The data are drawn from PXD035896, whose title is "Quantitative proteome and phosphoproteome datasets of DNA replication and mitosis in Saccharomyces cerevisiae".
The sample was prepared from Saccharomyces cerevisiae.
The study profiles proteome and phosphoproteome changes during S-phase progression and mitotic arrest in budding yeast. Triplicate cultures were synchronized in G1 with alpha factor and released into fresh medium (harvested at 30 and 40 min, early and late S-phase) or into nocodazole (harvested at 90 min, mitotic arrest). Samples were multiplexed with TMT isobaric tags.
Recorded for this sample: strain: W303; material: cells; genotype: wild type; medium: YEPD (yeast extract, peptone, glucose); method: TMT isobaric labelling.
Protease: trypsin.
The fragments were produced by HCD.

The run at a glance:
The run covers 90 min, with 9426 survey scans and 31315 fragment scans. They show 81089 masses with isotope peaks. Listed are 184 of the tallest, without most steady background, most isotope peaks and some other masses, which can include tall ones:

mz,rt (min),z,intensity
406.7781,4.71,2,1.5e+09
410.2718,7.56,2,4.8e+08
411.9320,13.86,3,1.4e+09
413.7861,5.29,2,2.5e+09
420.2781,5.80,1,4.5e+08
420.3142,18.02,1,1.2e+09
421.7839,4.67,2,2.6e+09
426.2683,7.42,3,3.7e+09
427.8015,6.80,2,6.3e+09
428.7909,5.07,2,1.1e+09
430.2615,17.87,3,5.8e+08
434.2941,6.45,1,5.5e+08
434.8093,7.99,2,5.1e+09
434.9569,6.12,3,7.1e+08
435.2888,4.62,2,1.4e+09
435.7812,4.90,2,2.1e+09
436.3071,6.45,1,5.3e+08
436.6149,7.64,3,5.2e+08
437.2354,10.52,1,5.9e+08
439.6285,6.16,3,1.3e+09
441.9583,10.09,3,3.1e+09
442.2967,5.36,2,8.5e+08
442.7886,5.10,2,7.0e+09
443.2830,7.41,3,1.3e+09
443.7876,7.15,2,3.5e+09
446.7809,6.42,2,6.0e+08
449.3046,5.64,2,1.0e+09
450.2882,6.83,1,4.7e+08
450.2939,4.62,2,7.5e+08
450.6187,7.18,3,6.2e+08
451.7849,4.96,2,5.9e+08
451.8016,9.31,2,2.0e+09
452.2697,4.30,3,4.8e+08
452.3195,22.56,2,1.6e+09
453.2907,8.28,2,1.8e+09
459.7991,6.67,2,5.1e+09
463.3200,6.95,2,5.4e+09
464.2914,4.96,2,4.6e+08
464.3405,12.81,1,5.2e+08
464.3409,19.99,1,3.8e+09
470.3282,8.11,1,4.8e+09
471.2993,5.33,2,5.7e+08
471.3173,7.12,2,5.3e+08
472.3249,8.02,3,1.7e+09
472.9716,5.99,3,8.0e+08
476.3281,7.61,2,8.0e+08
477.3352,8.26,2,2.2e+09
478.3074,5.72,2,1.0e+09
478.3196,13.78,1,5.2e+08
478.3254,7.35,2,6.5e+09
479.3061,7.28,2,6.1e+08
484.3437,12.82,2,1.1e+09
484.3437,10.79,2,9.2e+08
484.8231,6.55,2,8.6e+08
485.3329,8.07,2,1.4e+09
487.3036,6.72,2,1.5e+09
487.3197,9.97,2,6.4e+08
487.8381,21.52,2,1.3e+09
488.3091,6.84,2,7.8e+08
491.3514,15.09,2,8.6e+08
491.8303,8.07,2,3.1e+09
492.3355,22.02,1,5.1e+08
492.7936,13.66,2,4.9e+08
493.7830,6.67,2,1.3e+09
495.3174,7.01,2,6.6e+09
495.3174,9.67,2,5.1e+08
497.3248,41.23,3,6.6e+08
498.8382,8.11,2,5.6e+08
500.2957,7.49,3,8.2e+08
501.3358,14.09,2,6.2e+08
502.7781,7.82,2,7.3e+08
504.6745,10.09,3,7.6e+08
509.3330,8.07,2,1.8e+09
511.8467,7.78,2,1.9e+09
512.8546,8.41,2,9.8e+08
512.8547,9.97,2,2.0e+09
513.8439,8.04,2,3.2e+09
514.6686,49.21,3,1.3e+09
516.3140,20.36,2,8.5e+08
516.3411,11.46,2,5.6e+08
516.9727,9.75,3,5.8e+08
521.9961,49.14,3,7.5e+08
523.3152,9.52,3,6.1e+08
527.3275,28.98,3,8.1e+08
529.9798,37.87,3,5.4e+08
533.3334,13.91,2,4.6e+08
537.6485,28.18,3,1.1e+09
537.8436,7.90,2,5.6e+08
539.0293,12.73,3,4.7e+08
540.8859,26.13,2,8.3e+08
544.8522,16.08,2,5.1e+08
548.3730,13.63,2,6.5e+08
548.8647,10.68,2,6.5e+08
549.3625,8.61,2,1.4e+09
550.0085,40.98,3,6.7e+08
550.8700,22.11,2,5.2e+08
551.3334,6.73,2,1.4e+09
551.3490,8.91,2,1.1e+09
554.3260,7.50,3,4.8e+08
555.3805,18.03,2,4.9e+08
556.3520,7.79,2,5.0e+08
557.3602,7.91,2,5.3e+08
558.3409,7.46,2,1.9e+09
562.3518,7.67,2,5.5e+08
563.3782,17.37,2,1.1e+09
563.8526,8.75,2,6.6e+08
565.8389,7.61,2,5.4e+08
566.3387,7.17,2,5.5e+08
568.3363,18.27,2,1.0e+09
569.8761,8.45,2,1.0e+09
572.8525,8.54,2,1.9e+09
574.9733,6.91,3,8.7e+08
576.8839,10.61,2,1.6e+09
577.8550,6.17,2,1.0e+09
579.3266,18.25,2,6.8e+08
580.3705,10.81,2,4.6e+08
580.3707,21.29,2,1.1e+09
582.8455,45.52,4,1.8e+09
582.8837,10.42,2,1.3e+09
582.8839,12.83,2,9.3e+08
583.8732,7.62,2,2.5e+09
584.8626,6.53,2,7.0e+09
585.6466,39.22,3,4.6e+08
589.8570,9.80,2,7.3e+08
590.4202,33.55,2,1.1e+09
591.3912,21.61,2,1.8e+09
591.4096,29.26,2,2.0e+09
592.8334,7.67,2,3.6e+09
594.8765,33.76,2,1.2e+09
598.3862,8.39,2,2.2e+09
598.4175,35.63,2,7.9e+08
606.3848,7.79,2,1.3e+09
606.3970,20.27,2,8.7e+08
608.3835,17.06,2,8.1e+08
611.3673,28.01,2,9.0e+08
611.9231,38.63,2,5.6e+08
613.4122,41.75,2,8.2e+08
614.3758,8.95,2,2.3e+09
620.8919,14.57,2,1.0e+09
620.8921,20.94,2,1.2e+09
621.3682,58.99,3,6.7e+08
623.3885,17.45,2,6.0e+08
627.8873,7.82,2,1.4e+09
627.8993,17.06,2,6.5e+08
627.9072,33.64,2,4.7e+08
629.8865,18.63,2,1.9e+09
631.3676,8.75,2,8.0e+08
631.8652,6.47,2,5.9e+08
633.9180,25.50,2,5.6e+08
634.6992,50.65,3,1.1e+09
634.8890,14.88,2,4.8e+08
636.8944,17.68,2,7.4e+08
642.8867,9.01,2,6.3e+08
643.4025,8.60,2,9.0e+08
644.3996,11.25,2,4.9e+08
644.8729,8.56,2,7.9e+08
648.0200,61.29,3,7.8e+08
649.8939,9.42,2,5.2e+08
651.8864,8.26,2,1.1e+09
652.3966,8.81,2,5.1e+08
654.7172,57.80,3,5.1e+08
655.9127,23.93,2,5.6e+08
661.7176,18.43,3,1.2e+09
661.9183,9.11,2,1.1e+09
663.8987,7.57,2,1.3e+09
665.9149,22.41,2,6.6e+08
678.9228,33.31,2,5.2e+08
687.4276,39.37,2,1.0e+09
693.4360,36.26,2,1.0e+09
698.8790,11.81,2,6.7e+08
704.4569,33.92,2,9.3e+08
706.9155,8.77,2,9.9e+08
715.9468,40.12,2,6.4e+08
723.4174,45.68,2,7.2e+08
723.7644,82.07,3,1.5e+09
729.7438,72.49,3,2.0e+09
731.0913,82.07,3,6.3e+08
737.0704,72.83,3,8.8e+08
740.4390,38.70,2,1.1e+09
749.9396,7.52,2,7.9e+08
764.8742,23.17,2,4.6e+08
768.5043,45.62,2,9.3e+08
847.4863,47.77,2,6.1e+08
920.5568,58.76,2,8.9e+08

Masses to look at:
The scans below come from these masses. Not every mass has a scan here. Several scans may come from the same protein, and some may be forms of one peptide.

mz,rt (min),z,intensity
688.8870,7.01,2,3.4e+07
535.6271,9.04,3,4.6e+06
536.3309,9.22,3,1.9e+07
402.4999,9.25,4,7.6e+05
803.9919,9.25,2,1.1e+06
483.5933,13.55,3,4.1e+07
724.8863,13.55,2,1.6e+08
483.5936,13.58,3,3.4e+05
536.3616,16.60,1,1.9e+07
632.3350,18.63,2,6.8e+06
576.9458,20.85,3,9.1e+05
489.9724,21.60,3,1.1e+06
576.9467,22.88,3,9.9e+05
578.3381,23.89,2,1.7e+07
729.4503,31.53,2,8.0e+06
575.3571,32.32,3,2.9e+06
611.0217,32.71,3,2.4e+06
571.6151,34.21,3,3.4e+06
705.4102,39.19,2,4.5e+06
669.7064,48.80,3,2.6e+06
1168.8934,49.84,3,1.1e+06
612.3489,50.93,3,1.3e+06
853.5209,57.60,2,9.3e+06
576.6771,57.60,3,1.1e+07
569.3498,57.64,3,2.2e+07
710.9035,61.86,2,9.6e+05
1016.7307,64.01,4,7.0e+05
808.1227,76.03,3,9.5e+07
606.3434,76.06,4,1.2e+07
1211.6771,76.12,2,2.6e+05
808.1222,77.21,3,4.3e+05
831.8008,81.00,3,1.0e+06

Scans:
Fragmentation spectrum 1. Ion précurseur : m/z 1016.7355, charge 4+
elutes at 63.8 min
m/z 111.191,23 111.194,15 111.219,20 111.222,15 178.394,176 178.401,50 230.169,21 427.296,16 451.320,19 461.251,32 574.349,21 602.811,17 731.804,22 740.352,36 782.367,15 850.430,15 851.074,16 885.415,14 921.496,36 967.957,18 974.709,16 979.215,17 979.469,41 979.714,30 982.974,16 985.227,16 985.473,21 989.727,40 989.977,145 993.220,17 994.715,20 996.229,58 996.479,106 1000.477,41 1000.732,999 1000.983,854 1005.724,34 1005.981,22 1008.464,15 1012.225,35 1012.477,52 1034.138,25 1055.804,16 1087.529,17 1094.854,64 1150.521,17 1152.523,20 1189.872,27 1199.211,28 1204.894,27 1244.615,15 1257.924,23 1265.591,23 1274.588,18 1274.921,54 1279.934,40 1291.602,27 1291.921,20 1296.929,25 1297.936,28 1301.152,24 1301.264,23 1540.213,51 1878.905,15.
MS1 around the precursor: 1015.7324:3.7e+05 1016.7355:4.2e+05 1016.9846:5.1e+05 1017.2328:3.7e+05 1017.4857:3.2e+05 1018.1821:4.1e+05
Hits: unidentified

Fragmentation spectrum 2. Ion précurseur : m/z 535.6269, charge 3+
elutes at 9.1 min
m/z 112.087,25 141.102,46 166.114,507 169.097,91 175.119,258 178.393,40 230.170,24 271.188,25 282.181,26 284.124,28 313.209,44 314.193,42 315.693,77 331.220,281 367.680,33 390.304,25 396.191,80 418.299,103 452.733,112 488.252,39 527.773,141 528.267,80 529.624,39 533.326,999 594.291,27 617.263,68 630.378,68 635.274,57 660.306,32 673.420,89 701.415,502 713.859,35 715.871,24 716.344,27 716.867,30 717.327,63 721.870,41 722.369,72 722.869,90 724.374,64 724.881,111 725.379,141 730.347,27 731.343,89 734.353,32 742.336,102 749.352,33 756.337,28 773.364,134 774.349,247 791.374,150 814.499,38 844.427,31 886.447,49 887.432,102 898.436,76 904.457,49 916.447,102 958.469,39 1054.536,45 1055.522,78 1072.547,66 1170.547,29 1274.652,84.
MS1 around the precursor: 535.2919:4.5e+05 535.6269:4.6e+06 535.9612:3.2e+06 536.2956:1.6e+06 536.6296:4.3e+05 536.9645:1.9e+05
Hits:
* (tmtpro)-LDPALGGGSSDRR (very high, 99%)
Peak annotations: {"533.326": "b2", "166.114": "y2++", "701.415": "b4", "331.220": "y2", "175.119": "y1", "774.349": "y8-NH3", "791.374": "y8", "527.773": "y11-H2O++", "773.364": "y8-H2O", "452.733": "y9++", "418.299": "b1", "887.432": "y9-NH3", "169.097": "internal PA", "673.420": "a4", "1274.652": "b11", "396.191": "y8++", "528.267": "y11-NH3++", "1055.522": "y11-NH3", "630.378": "b3", "1072.547": "y11", "717.327": "y7-NH3", "886.447": "y9-H2O", "904.457": "y9", "141.102": "internal PA-CO", "1054.536": "y11-H2O", "313.209": "y2-H2O", "314.193": "y2-NH3", "958.469": "y10-NH3", "529.624": "precursor-H2O+++", "488.252": "y10++", "814.499": "b5", "367.680": "y7++", "734.353": "y7", "660.306": "y6-NH3", "1170.547": "y12-NH3", "284.124": "internal DPA", "594.291": "y12++", "716.344": "y7-H2O", "282.181": "internal PAL", "112.087": "immonium R-NH3", "390.304": "a1"}

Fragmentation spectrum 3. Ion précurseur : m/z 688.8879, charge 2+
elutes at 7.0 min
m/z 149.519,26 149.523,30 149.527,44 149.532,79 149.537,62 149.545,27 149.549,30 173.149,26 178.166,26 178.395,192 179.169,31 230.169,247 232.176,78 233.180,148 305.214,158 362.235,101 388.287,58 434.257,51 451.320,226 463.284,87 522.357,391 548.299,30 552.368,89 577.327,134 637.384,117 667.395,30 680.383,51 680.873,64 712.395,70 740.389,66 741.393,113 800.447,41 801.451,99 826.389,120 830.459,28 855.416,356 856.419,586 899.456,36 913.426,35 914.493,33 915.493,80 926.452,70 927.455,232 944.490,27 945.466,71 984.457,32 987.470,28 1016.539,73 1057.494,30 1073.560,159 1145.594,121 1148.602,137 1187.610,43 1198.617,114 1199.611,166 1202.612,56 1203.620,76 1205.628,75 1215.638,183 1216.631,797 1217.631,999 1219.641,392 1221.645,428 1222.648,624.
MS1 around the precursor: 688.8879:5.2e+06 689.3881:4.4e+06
Hits:
* (tmtpro)-GTNYDAK(tmtpro) (very high, 99%)
Peak annotations: {"522.357": "y2", "855.416": "b5", "451.320": "y1", "305.214": "tag ion", "577.327": "b3", "637.384": "y3", "362.235": "b1", "463.284": "b2", "926.452": "b6", "712.395": "a4", "740.389": "b4", "800.447": "y4", "914.493": "y5"}

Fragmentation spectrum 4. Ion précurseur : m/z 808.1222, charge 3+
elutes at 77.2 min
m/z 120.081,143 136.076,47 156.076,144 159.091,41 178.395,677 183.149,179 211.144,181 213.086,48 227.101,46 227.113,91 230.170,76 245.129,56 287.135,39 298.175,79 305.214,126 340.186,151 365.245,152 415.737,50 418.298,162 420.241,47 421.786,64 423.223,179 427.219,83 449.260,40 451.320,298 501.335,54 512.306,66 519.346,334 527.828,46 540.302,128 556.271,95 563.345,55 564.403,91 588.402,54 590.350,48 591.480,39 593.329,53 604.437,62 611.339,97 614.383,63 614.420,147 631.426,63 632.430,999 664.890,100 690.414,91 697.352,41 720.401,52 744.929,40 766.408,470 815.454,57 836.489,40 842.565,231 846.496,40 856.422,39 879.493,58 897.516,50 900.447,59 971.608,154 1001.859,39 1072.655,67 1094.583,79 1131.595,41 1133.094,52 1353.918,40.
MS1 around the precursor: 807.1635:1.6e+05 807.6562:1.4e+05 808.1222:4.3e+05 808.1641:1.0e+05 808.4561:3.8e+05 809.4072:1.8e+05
Hits:
* (tmtpro)-ITIPIETANANTIPLSELAH (very high, 99%)
Peak annotations: {"632.430": "b3", "766.408": "y7", "519.346": "b2", "842.565": "b5", "211.144": "internal IP", "183.149": "internal IP-CO", "418.298": "b1", "971.608": "b6", "340.186": "internal PIE", "614.420": "b3-H2O", "156.076": "y1", "540.302": "internal PLSEL", "305.214": "tag ion", "611.339": "internal PLSELA", "556.271": "y5", "227.113": "y2", "427.219": "internal PLSE", "298.175": "internal PLS", "1094.583": "y10", "1072.655": "b7", "604.437": "a3", "879.493": "y8", "501.335": "b2-H2O", "287.135": "internal TAN"}

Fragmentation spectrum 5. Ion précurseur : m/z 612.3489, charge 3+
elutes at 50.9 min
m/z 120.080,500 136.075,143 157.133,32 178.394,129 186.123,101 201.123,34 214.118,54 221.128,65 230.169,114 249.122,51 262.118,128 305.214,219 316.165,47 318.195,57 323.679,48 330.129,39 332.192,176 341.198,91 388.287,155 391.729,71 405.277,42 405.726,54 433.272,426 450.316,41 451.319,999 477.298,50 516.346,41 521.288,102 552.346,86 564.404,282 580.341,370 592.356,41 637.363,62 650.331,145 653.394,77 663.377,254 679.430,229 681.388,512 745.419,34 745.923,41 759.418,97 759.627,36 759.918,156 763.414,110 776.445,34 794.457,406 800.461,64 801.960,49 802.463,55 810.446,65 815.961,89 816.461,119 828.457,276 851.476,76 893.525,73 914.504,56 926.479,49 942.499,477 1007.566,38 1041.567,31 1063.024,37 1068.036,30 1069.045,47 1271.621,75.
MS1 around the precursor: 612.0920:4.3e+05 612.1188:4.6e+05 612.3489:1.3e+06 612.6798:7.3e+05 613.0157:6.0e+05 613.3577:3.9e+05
Hits:
* (tmtpro)-QFTFNVDDIK(tmtpro) (high, 90%)
Peak annotations: {"451.319": "y1", "681.388": "b3", "120.080": "immonium F", "942.499": "b5", "433.272": "b1", "794.457": "y4", "580.341": "b2", "564.404": "y2", "828.457": "b4", "663.377": "b3-H2O", "679.430": "y3", "305.214": "tag ion", "262.118": "internal FN", "186.123": "internal NV-CO", "552.346": "a2", "653.394": "a3", "1271.621": "b8", "893.525": "y5", "221.128": "internal FT-CO", "810.446": "b4-H2O", "800.461": "a4", "914.504": "a5", "214.118": "internal NV", "249.122": "internal FT", "405.277": "a1", "330.129": "internal VDD", "1007.566": "y6", "776.445": "y4-H2O", "1041.567": "b6"}

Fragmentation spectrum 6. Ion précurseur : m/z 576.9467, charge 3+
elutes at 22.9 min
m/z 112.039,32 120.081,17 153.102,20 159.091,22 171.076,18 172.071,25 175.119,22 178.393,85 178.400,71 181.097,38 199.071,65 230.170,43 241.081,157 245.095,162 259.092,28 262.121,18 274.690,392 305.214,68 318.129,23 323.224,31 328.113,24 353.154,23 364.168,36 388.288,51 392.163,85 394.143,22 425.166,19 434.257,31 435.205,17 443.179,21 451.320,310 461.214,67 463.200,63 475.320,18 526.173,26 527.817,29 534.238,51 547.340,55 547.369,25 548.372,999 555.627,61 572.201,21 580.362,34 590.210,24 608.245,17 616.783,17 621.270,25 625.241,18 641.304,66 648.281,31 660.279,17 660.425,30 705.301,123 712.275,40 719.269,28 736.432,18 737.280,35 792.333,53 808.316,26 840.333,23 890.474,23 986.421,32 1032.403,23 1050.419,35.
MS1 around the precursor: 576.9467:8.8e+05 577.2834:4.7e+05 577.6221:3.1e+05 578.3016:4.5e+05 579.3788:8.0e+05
Hits:
* (ac)-SESPM(ox)FAANGMPK(tmtpro) (very high, 99%)
Peak annotations: {"548.372": "y2", "274.690": "y2++", "451.320": "y1", "245.095": "internal PM(ox)", "241.081": "b2-H2O", "392.163": "internal PM(ox)F", "305.214": "tag ion", "463.200": "internal PM(ox)FA", "534.238": "internal PM(ox)FAA", "737.280": "b6", "1050.419": "b10", "986.421": "b10-CH4SO", "648.281": "internal PM(ox)FAAN", "719.269": "b6-H2O", "259.092": "b2", "808.316": "b7", "172.071": "internal NG", "328.113": "b3-H2O", "590.210": "b5", "318.129": "a3", "1032.403": "b10-H2O", "572.201": "b5-H2O", "443.179": "b4", "425.166": "b4-H2O", "736.432": "y4", "120.081": "immonium F"}

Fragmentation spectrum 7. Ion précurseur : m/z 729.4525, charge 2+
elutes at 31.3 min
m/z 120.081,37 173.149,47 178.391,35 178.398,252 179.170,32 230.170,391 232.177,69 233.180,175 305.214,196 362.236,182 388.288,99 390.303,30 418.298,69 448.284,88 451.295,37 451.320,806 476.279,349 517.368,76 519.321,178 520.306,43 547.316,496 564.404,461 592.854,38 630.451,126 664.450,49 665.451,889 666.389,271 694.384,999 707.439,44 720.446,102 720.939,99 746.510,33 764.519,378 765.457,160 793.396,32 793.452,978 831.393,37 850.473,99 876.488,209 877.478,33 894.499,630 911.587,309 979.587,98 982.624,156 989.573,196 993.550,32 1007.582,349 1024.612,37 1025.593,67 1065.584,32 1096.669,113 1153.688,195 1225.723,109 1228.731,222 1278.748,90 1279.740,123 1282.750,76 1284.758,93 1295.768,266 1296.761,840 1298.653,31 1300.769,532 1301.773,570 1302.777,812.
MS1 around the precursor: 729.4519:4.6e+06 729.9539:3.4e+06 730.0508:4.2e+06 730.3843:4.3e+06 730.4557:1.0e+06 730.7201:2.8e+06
Hits:
* (tmtpro)-GNAFVTLK(tmtpro) (very high, 99%)
Peak annotations: {"694.384": "b4", "793.452": "b5", "665.451": "y3", "451.320": "y1", "894.499": "b6", "547.316": "b3", "564.404": "y2", "764.519": "y4", "1007.582": "b7", "476.279": "b2", "911.587": "y5", "666.389": "a4", "876.488": "b6-H2O", "305.214": "tag ion", "989.573": "b7-H2O", "362.236": "b1", "519.321": "a3", "765.457": "a5", "982.624": "y6", "1096.669": "y7", "720.446": "precursor-H2O++", "720.939": "precursor-NH3++", "979.587": "a7", "448.284": "a2", "120.081": "immonium F", "877.478": "b6-NH3", "746.510": "y4-H2O"}

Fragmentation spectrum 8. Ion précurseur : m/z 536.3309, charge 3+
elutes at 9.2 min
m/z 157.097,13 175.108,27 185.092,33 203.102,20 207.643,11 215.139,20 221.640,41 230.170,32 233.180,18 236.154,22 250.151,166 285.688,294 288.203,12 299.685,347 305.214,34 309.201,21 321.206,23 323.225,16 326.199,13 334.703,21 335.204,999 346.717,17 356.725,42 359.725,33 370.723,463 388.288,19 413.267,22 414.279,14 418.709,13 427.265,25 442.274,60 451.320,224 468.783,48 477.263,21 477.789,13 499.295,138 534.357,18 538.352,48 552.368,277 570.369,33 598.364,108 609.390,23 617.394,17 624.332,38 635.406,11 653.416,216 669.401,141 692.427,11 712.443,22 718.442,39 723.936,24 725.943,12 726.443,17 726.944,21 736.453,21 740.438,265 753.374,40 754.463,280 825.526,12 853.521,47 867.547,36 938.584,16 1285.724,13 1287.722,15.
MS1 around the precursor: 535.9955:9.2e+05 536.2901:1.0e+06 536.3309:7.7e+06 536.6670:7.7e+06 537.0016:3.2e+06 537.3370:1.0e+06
Hits:
* (tmtpro)-HGVAAITTTK(tmtpro) (very high, 99%)
Peak annotations: {"335.204": "b4++", "370.723": "b5++", "299.685": "b3++", "754.463": "y4", "552.368": "y2", "740.438": "b5", "451.320": "y1", "653.416": "y3", "250.151": "b2++", "669.401": "b4", "499.295": "b2", "598.364": "b3", "442.274": "b1", "468.783": "b7-H2O++", "853.521": "b6", "221.640": "b1++", "867.547": "y5", "305.214": "tag ion", "185.092": "internal TT-H2O", "570.369": "a3", "175.108": "internal TT-CO", "427.265": "b6++", "712.443": "a5", "736.453": "y4-H2O", "203.102": "internal TT", "215.139": "internal IT", "534.357": "y2-H2O", "938.584": "y6", "414.279": "a1", "477.789": "b7++", "326.199": "b4-H2O++", "157.097": "internal GV", "825.526": "a6", "635.406": "y3-H2O"}

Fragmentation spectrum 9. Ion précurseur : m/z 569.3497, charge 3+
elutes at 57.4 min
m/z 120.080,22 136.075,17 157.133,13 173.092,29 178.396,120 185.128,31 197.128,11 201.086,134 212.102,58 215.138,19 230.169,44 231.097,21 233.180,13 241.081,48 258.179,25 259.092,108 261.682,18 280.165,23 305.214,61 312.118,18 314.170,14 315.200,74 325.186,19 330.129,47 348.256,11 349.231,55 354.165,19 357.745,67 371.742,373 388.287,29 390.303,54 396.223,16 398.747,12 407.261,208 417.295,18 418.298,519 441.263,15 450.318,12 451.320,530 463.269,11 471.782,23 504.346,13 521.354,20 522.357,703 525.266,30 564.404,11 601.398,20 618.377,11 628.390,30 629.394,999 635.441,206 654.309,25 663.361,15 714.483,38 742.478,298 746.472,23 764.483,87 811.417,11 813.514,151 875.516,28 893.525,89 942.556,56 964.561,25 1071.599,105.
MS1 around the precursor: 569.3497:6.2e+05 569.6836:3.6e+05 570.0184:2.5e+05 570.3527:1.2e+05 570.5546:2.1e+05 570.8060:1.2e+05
Hits:
* (tmtpro)-IPNIAEELAK(tmtpro) (very high, 99%)
Peak annotations: {"629.394": "b3", "522.357": "y2", "451.320": "y1", "418.298": "b1", "742.478": "b4", "635.441": "y3", "813.514": "b5", "201.086": "internal AE", "259.092": "internal EE", "1071.599": "b7", "893.525": "y5", "764.483": "y4", "305.214": "tag ion", "212.102": "internal PN", "942.556": "b6", "390.303": "a1", "241.081": "internal EE-H2O", "330.129": "internal AEE", "714.483": "a4", "185.128": "internal IA", "525.266": "internal PNIAE", "173.092": "internal AE-CO", "875.516": "y5-H2O", "964.561": "y6", "654.309": "internal PNIAEE", "746.472": "y4-H2O", "231.097": "internal EE-CO", "601.398": "a3", "325.186": "internal PNI", "261.682": "y2++", "312.118": "internal AEE-H2O", "396.223": "internal PNIA", "314.170": "internal IAE", "504.346": "y2-H2O", "157.133": "internal IA-CO"}

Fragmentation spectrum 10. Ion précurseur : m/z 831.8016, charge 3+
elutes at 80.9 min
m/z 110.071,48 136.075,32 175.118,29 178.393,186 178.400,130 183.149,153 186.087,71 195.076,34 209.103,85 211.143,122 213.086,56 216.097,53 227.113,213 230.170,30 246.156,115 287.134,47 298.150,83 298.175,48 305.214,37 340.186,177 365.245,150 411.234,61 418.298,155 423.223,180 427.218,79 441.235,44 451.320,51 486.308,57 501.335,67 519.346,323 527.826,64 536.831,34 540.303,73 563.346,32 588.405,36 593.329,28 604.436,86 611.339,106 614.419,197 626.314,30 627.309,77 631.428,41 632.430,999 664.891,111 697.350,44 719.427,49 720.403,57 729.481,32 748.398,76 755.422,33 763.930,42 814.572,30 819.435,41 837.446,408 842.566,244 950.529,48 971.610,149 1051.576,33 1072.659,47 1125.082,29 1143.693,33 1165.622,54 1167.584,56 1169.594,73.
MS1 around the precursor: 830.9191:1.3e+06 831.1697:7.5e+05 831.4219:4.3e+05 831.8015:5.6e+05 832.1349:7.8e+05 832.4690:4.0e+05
Compared with scan 4, this peptide measures about 71.04 Da heavier. Shared peaks include that scan's b1, b2, b3, b5, b6 and b7. Moved by the same mass: that scan's y1 to 227.113 (y2 here), y2 to 298.150 (y3 here), y5 to 627.309 (y6 here), y7 to 837.446 (y8 here), y8 to 950.529 (y9 here).
Hits:
* (tmtpro)-ITIPIETANANTIPLSELAHA (very high, 99%)
Peak annotations: {"632.430": "b3", "837.446": "y8", "519.346": "b2", "842.566": "b5", "227.113": "y2", "614.419": "b3-H2O", "340.186": "internal PIE", "418.298": "b1", "183.149": "internal IP-CO", "971.610": "b6", "211.143": "internal IP", "611.339": "internal PLSELA", "604.436": "a3", "209.103": "y2-H2O", "298.150": "y3", "427.218": "internal PLSE", "627.309": "y6", "540.303": "internal PLSEL", "186.087": "internal AN", "501.335": "b2-H2O", "411.234": "y4", "1165.622": "y11", "216.097": "internal NT", "298.175": "internal PLS", "950.529": "y9", "110.071": "immonium H", "1072.659": "b7", "287.134": "internal TAN", "441.235": "internal PIET", "819.435": "y8-H2O", "305.214": "tag ion", "1051.576": "y10", "1143.693": "b8", "729.481": "b4", "626.314": "internal PIETAN", "814.572": "a5"}

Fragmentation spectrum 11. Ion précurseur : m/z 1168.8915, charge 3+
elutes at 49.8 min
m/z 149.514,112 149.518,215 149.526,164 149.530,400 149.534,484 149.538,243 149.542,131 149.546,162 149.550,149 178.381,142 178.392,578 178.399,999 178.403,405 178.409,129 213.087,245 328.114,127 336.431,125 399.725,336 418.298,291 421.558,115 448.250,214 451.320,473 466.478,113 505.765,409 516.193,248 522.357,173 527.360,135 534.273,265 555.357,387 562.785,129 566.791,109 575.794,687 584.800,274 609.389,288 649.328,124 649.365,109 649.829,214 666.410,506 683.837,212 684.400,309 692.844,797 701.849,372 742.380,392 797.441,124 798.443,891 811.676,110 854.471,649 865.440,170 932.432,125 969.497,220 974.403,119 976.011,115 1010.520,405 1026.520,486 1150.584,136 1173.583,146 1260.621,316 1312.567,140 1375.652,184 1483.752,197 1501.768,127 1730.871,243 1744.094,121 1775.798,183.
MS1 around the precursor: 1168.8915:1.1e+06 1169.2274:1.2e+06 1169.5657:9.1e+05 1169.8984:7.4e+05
Hits:
* (tmtpro)-LHENPDGTFSVIDPDSTDSFGDGMGSAK(tmtpro) (very high, 99%)
Peak annotations: {"798.443": "b4", "692.844": "b10-H2O++", "575.794": "b8-H2O++", "854.471": "y6", "666.410": "y4", "1026.520": "y8", "451.320": "y1", "505.765": "b6++", "1010.520": "b6", "742.380": "b11-H2O++", "555.357": "b2", "701.849": "b10++", "399.725": "b4++", "1260.621": "y10", "684.400": "b3", "418.298": "b1", "609.389": "y3", "584.800": "b8++", "534.273": "b7++", "516.193": "internal PDSTD", "213.087": "internal PD", "969.497": "y7", "448.250": "b5++", "1483.752": "b11-H2O", "1375.652": "y11", "1775.798": "y15", "522.357": "y2", "865.440": "b13++", "1173.583": "y9", "1150.584": "b8-H2O", "527.360": "a2", "1501.768": "b11", "328.114": "internal DPD", "649.328": "b9-H2O++"}

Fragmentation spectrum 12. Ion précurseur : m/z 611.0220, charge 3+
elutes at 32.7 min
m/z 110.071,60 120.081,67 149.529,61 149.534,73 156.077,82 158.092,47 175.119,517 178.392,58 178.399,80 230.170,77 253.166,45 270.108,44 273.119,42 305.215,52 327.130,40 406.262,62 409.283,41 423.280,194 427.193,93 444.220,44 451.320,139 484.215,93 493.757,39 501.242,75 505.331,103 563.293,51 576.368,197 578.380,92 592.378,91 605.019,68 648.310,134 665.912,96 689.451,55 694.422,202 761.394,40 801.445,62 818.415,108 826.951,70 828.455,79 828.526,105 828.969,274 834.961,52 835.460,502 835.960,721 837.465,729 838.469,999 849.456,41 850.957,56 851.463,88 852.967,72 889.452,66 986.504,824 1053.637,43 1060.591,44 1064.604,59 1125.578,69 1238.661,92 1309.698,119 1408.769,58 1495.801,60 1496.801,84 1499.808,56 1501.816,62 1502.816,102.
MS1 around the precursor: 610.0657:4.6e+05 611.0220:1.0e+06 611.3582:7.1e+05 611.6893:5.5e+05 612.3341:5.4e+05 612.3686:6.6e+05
Hits:
* (tmtpro)-TVALRPAGIFGPGDR (very high, 99%)
Peak annotations: {"986.504": "y10", "175.119": "y1", "828.969": "b14++", "694.422": "b11++", "576.368": "b3", "423.280": "b5++", "648.310": "y6", "1309.698": "y13-NH3", "818.415": "y8", "828.526": "b5-NH3", "505.331": "b2", "665.912": "b10++", "427.193": "y4-NH3", "484.215": "y5-NH3", "1238.661": "y12-NH3", "592.378": "b9++", "501.242": "y5", "1125.578": "y11-NH3", "605.019": "precursor-H2O+++", "120.081": "immonium F", "889.452": "y9", "406.262": "b1", "1408.769": "y14-NH3", "689.451": "b4", "305.215": "tag ion", "563.293": "y11-NH3++", "158.092": "y1-NH3", "270.108": "internal PGD", "444.220": "y4", "1053.637": "b8-NH3", "273.119": "y2-NH3", "761.394": "y7", "327.130": "internal GPGD", "493.757": "y10++"}

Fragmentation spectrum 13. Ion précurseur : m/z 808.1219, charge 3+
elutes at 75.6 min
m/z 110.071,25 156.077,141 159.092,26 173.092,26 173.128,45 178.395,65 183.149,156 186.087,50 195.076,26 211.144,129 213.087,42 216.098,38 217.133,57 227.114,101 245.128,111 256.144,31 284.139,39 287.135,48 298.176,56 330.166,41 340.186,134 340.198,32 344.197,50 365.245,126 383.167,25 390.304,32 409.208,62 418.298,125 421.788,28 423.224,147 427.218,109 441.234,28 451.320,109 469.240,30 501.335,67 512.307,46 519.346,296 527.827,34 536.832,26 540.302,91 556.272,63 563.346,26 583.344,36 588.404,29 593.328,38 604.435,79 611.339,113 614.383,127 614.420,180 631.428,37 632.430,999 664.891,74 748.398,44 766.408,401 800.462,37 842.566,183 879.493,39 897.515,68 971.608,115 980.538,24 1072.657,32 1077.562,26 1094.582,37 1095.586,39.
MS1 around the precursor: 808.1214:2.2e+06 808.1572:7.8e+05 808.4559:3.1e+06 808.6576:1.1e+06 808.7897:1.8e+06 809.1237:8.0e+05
The same precursor as scan 4, but 2 min earlier. The peaks in common include scan 4's b6, b7, y1, y2, y5, y7, y8 and y10.
Hits:
* (tmtpro)-ITIPIETANANTIPLSELAH (very high, 99%)
Peak annotations: {"632.430": "b3", "766.408": "y7", "519.346": "b2", "842.566": "b5", "614.420": "b3-H2O", "183.149": "internal IP-CO", "156.077": "y1", "340.186": "internal PIE", "211.144": "internal IP", "418.298": "b1", "971.608": "b6", "611.339": "internal PLSELA", "427.218": "internal PLSE", "227.114": "y2", "540.302": "internal PLSEL", "604.435": "a3", "501.335": "b2-H2O", "556.272": "y5", "298.176": "internal PLS", "186.087": "internal AN", "287.135": "internal TAN", "748.398": "y7-H2O", "330.166": "internal LSE", "879.493": "y8", "1095.586": "y10 M+1", "216.098": "internal NT", "1094.582": "y10", "390.304": "a1", "1072.657": "b7", "340.198": "y3", "469.240": "y4", "441.234": "internal PIET", "173.092": "internal TA", "1077.562": "y10-NH3", "110.071": "immonium H", "980.538": "y9"}

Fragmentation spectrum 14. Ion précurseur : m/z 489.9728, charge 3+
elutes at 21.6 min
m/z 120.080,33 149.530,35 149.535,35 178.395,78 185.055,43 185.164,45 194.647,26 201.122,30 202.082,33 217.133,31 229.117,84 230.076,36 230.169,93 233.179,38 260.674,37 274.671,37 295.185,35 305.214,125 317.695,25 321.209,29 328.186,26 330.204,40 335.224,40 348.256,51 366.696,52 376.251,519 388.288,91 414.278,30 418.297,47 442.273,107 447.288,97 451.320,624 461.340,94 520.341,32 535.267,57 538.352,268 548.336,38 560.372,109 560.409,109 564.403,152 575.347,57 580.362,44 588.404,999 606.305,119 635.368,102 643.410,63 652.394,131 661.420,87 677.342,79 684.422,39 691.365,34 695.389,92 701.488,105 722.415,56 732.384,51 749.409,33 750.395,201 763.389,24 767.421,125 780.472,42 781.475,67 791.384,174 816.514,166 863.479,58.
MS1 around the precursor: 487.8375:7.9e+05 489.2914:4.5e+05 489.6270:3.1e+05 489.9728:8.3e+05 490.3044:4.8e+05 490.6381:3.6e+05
Hits:
* (tmtpro)-AIVLDNSK(tmtpro) (high, 95%)
Peak annotations: {"588.404": "b3", "451.320": "y1", "376.251": "b1", "538.352": "y2", "750.395": "y4-NH3", "816.514": "b5", "652.394": "y3", "305.214": "tag ion", "767.421": "y4", "560.409": "a3", "701.488": "b4", "635.368": "y3-NH3", "461.340": "a2", "229.117": "internal LD", "863.479": "y5-NH3", "348.256": "a1", "260.674": "y2-H2O++", "230.076": "internal DN", "749.409": "y4-H2O", "202.082": "internal NS", "520.341": "y2-H2O", "201.122": "internal LD-CO", "328.186": "internal VLD", "317.695": "y3-H2O++"}

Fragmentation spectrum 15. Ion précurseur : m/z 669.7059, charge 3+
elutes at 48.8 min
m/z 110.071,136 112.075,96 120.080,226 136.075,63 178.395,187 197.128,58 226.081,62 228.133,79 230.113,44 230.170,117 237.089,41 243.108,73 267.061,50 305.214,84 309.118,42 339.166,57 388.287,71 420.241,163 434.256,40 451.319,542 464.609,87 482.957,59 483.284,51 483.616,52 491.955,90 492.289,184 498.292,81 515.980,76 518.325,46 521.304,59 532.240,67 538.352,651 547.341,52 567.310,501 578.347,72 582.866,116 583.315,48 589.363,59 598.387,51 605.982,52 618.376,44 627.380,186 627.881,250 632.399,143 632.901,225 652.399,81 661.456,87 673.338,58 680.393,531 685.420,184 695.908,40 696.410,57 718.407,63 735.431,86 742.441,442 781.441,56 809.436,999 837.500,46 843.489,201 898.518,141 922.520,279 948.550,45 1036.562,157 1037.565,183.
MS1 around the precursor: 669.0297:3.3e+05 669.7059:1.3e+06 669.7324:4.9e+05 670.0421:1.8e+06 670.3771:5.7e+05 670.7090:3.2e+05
Hits:
* (tmtpro)-DFIELNQTGFSK(tmtpro) (very high, 99%)
Peak annotations: {"809.436": "b4", "538.352": "y2", "451.319": "y1", "680.393": "b3", "567.310": "b2", "742.441": "y4", "922.520": "b5", "120.080": "immonium F", "843.489": "y5", "685.420": "y3", "1037.565": "b6 M+1", "420.241": "b1", "1036.562": "b6", "305.214": "tag ion", "652.399": "a3", "228.133": "internal LN", "243.108": "internal NQ", "781.441": "a4", "230.113": "internal QT"}

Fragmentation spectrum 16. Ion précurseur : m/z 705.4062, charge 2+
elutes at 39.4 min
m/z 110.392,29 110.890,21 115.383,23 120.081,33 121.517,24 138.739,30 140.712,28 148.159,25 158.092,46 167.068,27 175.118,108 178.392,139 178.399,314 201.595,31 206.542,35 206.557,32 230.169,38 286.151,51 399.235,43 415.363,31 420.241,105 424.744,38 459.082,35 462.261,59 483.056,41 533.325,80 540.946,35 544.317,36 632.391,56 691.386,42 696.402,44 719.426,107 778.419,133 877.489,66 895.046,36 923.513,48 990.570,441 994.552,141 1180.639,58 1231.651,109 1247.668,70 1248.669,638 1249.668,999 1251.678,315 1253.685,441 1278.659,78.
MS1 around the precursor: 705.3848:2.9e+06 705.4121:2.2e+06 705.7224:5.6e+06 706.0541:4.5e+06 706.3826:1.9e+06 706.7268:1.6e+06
Hits:
* (tmtpro)-DLVSFGAIGAR (very high, 99%)
Peak annotations: {"990.570": "y10", "994.552": "b7", "778.419": "y8", "175.118": "y1", "719.426": "b4", "420.241": "b1", "533.325": "b2", "877.489": "y9", "632.391": "b3", "286.151": "y3-NH3", "923.513": "b6", "158.092": "y1-NH3", "696.402": "precursor-H2O++", "399.235": "y4-NH3", "691.386": "y7", "544.317": "y6", "120.081": "immonium F"}

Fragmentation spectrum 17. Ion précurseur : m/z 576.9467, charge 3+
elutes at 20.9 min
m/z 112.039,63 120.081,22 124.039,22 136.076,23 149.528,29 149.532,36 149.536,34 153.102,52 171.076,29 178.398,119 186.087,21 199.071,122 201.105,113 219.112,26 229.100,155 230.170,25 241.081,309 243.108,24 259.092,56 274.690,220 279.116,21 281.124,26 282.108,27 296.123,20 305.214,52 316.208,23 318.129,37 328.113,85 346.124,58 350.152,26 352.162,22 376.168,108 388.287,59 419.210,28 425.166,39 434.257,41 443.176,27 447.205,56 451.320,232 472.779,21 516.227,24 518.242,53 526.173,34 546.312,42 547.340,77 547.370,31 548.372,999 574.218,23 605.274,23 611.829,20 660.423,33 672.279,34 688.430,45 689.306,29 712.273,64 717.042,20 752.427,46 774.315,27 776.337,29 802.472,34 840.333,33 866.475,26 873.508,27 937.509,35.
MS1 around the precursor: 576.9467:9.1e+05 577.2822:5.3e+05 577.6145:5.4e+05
Same precursor as scan 6, but 2 min earlier. A modification may sit on another residue here, which would move the fragments between the two sites. The peaks in common include scan 6's b2, b4, y1, y2 and y2++.
Hits:
* (ac)-SESPMFAANGM(ox)PK(tmtpro) (very high, 99%)
Peak annotations: {"548.372": "y2", "241.081": "b2-H2O", "451.320": "y1", "274.690": "y2++", "229.100": "internal PM", "201.105": "internal PM-CO", "376.168": "internal PMF", "328.113": "b3-H2O", "346.124": "b3", "447.205": "internal PMFA", "259.092": "b2", "518.242": "internal PMFAA", "305.214": "tag ion", "752.427": "y4", "688.430": "y4-CH4SO", "425.166": "b4-H2O", "318.129": "a3", "937.509": "y6", "802.472": "y5-CH4SO", "873.508": "y6-CH4SO", "774.315": "b7-H2O", "443.176": "b4", "866.475": "y5", "219.112": "internal FA", "350.152": "internal MFA", "243.108": "internal ANG", "574.218": "b5", "120.081": "immonium F", "186.087": "internal AN", "279.116": "internal MF"}

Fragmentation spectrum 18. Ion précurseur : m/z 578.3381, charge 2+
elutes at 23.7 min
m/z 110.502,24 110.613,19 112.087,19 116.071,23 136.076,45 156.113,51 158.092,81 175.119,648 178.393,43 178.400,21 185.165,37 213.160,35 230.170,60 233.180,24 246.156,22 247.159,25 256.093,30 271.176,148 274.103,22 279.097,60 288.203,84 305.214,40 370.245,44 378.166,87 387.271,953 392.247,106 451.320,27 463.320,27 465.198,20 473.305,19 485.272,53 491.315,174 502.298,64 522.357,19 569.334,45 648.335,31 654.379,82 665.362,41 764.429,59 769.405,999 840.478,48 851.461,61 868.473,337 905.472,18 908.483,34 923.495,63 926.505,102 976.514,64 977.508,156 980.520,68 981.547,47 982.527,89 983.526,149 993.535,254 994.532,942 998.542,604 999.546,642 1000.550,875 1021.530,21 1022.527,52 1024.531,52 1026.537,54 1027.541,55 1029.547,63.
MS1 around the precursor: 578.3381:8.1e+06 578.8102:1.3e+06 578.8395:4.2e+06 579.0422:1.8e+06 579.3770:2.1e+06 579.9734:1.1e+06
Hits:
* (tmtpro)-SVYDVLR (very high, 99%)
Peak annotations: {"769.405": "b4", "387.271": "y3", "175.119": "y1", "868.473": "b5", "491.315": "b2", "271.176": "y2-NH3", "392.247": "b1", "378.166": "internal VYD", "288.203": "y2", "654.379": "b3", "158.092": "y1-NH3", "502.298": "y4", "279.097": "internal YD", "764.429": "y6", "485.272": "y4-NH3", "840.478": "a5", "136.076": "immonium Y", "569.334": "precursor-H2O++", "370.245": "y3-NH3", "665.362": "y5", "305.214": "tag ion", "185.165": "internal VL-CO", "213.160": "internal VL", "648.335": "y5-NH3", "463.320": "a2", "112.087": "immonium R-NH3", "473.305": "b2-H2O"}

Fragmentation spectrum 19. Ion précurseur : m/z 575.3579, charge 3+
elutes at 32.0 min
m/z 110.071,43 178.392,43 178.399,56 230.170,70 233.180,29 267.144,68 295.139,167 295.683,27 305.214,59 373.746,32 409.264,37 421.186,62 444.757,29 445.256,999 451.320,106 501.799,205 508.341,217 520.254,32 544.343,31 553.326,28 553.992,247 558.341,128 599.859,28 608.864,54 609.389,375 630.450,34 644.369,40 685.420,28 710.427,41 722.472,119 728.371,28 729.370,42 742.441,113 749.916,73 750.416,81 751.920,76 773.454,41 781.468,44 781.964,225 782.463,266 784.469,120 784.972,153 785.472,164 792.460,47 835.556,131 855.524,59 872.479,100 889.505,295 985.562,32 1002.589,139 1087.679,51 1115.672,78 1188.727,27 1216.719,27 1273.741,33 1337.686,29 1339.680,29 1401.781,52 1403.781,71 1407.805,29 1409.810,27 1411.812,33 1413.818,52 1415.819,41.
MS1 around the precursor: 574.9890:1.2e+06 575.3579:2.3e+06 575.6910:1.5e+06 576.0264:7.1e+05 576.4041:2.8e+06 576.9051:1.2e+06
Hits:
* (tmtpro)-REAIDIITGK(tmtpro) (very high, 99%)
Peak annotations: {"445.256": "b5++", "609.389": "y3", "889.505": "b5", "508.341": "y2", "501.799": "b6++", "1002.589": "b6", "835.556": "y5", "558.341": "b7++", "722.472": "y4", "451.320": "y1", "872.479": "b5-NH3", "1115.672": "b7", "305.214": "tag ion", "608.864": "b8++", "1087.679": "a7", "644.369": "b3-NH3", "1273.741": "b9", "985.562": "b6-NH3", "599.859": "b8-H2O++", "1216.719": "b8", "1188.727": "a8", "295.683": "b2++"}

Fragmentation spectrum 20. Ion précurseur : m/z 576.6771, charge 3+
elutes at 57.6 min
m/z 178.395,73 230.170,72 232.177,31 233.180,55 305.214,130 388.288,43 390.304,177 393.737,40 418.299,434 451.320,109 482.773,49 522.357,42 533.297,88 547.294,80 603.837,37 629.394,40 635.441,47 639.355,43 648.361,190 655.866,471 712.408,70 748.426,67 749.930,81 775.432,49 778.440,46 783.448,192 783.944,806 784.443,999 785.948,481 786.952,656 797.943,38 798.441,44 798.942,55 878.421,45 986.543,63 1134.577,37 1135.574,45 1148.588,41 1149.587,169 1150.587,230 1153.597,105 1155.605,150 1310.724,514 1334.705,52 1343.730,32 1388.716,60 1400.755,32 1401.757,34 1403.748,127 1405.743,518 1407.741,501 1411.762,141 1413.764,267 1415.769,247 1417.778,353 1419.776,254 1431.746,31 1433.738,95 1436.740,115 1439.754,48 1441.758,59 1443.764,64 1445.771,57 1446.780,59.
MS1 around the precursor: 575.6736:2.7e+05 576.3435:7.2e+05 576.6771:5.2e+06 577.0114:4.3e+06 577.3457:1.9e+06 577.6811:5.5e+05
Relative to scan 9, the neutral mass is about 21.98 Da heavier. Shared peaks include scan 9's b1, b3, y1, y2 and y3. Shifted by that mass: that scan's y6 to 986.543.
Hits:
* (tmtpro)-IPNIAEELAK(tmtpro) plus a sodium ion in place of a proton (+21.982 Da), site not determined (high, 90%)
Peak annotations: {"1310.724": "y9", "655.866": "y9++", "418.299": "b1", "390.304": "a1", "305.214": "tag ion", "451.320": "y1", "986.543": "y6", "635.441": "y3", "522.357": "y2", "629.394": "b3"}

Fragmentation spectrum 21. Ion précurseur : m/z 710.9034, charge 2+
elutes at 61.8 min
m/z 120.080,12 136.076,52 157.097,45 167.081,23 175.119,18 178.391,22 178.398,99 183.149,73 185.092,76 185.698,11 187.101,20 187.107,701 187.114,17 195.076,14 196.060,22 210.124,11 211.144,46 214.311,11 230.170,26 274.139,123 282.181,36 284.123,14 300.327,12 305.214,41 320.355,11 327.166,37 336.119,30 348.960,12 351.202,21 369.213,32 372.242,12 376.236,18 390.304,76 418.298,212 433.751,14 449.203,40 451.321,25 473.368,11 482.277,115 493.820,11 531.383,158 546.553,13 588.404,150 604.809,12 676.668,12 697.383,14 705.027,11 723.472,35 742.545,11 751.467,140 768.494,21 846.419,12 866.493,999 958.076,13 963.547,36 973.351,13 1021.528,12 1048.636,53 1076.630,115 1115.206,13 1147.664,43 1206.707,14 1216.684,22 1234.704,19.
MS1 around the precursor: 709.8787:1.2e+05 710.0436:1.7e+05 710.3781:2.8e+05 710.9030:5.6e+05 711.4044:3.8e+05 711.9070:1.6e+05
Hits:
* (tmtpro)-ILGYDPLASPA (very high, 99%)
Peak annotations: {"866.493": "b5", "187.107": "y2", "418.298": "b1", "531.383": "b2", "588.404": "b3", "751.467": "b4", "274.139": "y3", "1076.630": "b7", "185.092": "internal SP", "390.304": "a1", "183.149": "internal PL-CO", "1048.636": "a7", "136.076": "immonium Y", "211.144": "internal PL", "157.097": "internal SP-CO", "1147.664": "b8", "305.214": "tag ion", "449.203": "internal LGYD", "327.166": "y4-H2O", "282.181": "internal PLA", "963.547": "b6", "723.472": "a4", "369.213": "internal PLAS", "336.119": "internal GYD", "167.081": "internal SP-H2O", "1216.684": "b9-H2O", "1234.704": "b9", "1206.707": "a9"}

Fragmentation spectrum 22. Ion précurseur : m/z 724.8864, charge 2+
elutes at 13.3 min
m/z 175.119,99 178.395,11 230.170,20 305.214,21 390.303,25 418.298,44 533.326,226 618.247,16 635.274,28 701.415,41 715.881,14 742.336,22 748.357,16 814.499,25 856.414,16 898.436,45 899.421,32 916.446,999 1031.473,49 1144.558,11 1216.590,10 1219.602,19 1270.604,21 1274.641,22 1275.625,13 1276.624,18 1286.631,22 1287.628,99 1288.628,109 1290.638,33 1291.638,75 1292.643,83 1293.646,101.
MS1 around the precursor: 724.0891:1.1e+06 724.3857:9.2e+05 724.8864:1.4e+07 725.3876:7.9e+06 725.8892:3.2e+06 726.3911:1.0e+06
Compared with scan 2, the neutral mass is about 156.10 Da lighter. The peaks in common include that scan's b1, b2, b4, b5 and y1. Moved by the same mass: that scan's y8 to 635.274 (y7 here), y9 to 748.357 (y8 here), y11 to 916.446 (y10 here).
Hits:
* (tmtpro)-LDPALGGGSSDR (high, 90%)
Peak annotations: {"916.446": "y10", "533.326": "b2", "175.119": "y1", "1031.473": "y11", "898.436": "y10-H2O", "418.298": "b1", "701.415": "b4", "899.421": "y10-NH3", "635.274": "y7", "390.303": "a1", "814.499": "b5", "305.214": "tag ion", "748.357": "y8", "618.247": "y7-NH3", "715.881": "precursor-H2O++"}

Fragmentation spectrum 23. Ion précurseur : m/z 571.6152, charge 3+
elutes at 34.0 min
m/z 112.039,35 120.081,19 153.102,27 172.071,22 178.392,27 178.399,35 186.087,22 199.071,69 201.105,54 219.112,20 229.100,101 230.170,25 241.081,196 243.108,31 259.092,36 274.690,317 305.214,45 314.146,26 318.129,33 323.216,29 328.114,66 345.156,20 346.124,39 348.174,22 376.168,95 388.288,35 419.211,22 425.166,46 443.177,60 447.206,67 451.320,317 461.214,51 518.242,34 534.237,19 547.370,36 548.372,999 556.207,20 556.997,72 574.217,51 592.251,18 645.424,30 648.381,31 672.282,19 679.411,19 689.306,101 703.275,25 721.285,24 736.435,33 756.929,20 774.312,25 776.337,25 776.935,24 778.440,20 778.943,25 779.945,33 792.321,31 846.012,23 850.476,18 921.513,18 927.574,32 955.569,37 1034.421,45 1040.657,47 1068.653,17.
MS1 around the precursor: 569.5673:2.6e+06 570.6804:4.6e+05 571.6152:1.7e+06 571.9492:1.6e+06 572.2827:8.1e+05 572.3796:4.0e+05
Relative to scan 6, this peptide measures about 15.99 Da lighter. Recurring here: scan 6's b2, b4, y1, y2, y2++ and y4. Shifted by that mass: that scan's b5 to 574.217, b6 to 721.285, b7 to 792.321, b10 to 1034.421.
Hits:
* (ac)-SESPMFAANGMPK(tmtpro) (very high, 99%)
Peak annotations: {"548.372": "y2", "451.320": "y1", "274.690": "y2++", "241.081": "b2-H2O", "229.100": "internal PM", "376.168": "internal PMF", "447.206": "internal PMFA", "328.114": "b3-H2O", "443.177": "b4", "201.105": "internal PM-CO", "574.217": "b5", "425.166": "b4-H2O", "1034.421": "b10", "305.214": "tag ion", "346.124": "b3", "259.092": "b2", "518.242": "internal PMFAA", "736.435": "y4", "318.129": "a3", "243.108": "internal ANG", "792.321": "b7", "314.146": "internal AANG", "703.275": "b6-H2O", "774.312": "b7-H2O", "721.285": "b6", "172.071": "internal NG", "186.087": "internal AN", "556.207": "b5-H2O", "219.112": "internal FA", "679.411": "y3", "120.081": "immonium F", "850.476": "y5", "921.513": "y6"}

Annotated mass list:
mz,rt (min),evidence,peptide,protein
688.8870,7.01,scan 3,(tmtpro)-GTNYDAK(tmtpro),ARO4
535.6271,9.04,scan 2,(tmtpro)-LDPALGGGSSDRR,TIF3
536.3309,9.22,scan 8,(tmtpro)-HGVAAITTTK(tmtpro),ARO4
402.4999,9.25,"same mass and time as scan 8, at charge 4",(tmtpro)-HGVAAITTTK(tmtpro),ARO4
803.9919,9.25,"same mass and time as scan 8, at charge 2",(tmtpro)-HGVAAITTTK(tmtpro),ARO4
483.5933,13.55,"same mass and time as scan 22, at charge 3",(tmtpro)-LDPALGGGSSDR,TIF3
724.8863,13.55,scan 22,(tmtpro)-LDPALGGGSSDR,TIF3
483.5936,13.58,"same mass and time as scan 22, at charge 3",(tmtpro)-LDPALGGGSSDR,TIF3
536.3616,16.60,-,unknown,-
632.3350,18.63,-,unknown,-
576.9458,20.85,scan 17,(ac)-SESPMFAANGM(ox)PK(tmtpro),ARO4
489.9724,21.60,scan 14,(tmtpro)-AIVLDNSK(tmtpro),HPC2
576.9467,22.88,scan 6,(ac)-SESPM(ox)FAANGMPK(tmtpro),ARO4
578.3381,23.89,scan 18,(tmtpro)-SVYDVLR,TIF3
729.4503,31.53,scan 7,(tmtpro)-GNAFVTLK(tmtpro),TIF3
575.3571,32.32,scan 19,(tmtpro)-REAIDIITGK(tmtpro),ARO4
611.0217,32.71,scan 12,(tmtpro)-TVALRPAGIFGPGDR,ERG26
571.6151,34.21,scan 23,(ac)-SESPMFAANGMPK(tmtpro),ARO4
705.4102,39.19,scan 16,(tmtpro)-DLVSFGAIGAR,ARO4
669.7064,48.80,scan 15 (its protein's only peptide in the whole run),(tmtpro)-DFIELNQTGFSK(tmtpro),PHO91 (rests on one peptide)
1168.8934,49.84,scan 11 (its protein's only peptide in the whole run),(tmtpro)-LHENPDGTFSVIDPDSTDSFGDGMGSAK(tmtpro),SFP1 (rests on one peptide)
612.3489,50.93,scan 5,(tmtpro)-QFTFNVDDIK(tmtpro),ERG26
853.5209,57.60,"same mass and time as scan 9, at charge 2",(tmtpro)-IPNIAEELAK(tmtpro),HPC2
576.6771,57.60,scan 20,(tmtpro)-IPNIAEELAK(tmtpro) with a sodium ion in place of a proton (+21.982 Da); the site is not settled,HPC2
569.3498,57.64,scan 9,(tmtpro)-IPNIAEELAK(tmtpro),HPC2
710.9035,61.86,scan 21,(tmtpro)-ILGYDPLASPA,ARO4
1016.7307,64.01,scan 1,unknown,-
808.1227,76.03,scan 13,(tmtpro)-ITIPIETANANTIPLSELAH,TIF3
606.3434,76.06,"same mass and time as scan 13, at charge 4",(tmtpro)-ITIPIETANANTIPLSELAH,TIF3
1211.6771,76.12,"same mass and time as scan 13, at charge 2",(tmtpro)-ITIPIETANANTIPLSELAH,TIF3
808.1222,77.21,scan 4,(tmtpro)-ITIPIETANANTIPLSELAH,TIF3
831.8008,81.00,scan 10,(tmtpro)-ITIPIETANANTIPLSELAHA,TIF3

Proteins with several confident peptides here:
- Scans 2, 4, 7, 10, 13, 18 and 22: 6 peptides of Eukaryotic translation initiation factor 4B (TIF3, P34167). These scans cover residues 36-56, 78-90, 148-155 and 380-386 of its 436 residues.
- Scans 3, 6, 8, 16, 17, 19, 21 and 23: 6 peptides of Phospho-2-dehydro-3-deoxyheptonate aldolase, tyrosine-inhibited (ARO4, P32449). These scans cover residues 2-14, 25-35, 56-65, 170-180, 230-239 and 254-260 of its 370 residues.
- Scans 5 and 12: 2 peptides of Sterol-4-alpha-carboxylate 3-dehydrogenase ERG26, decarboxylating (ERG26, P53199). These scans cover residues 48-57 and 174-188 of its 349 residues.
- Scans 9, 14 and 20: 2 peptides of Histone promoter control protein 2 (HPC2, Q01448). These scans cover residues 5-12 and 65-74 of its 625 residues.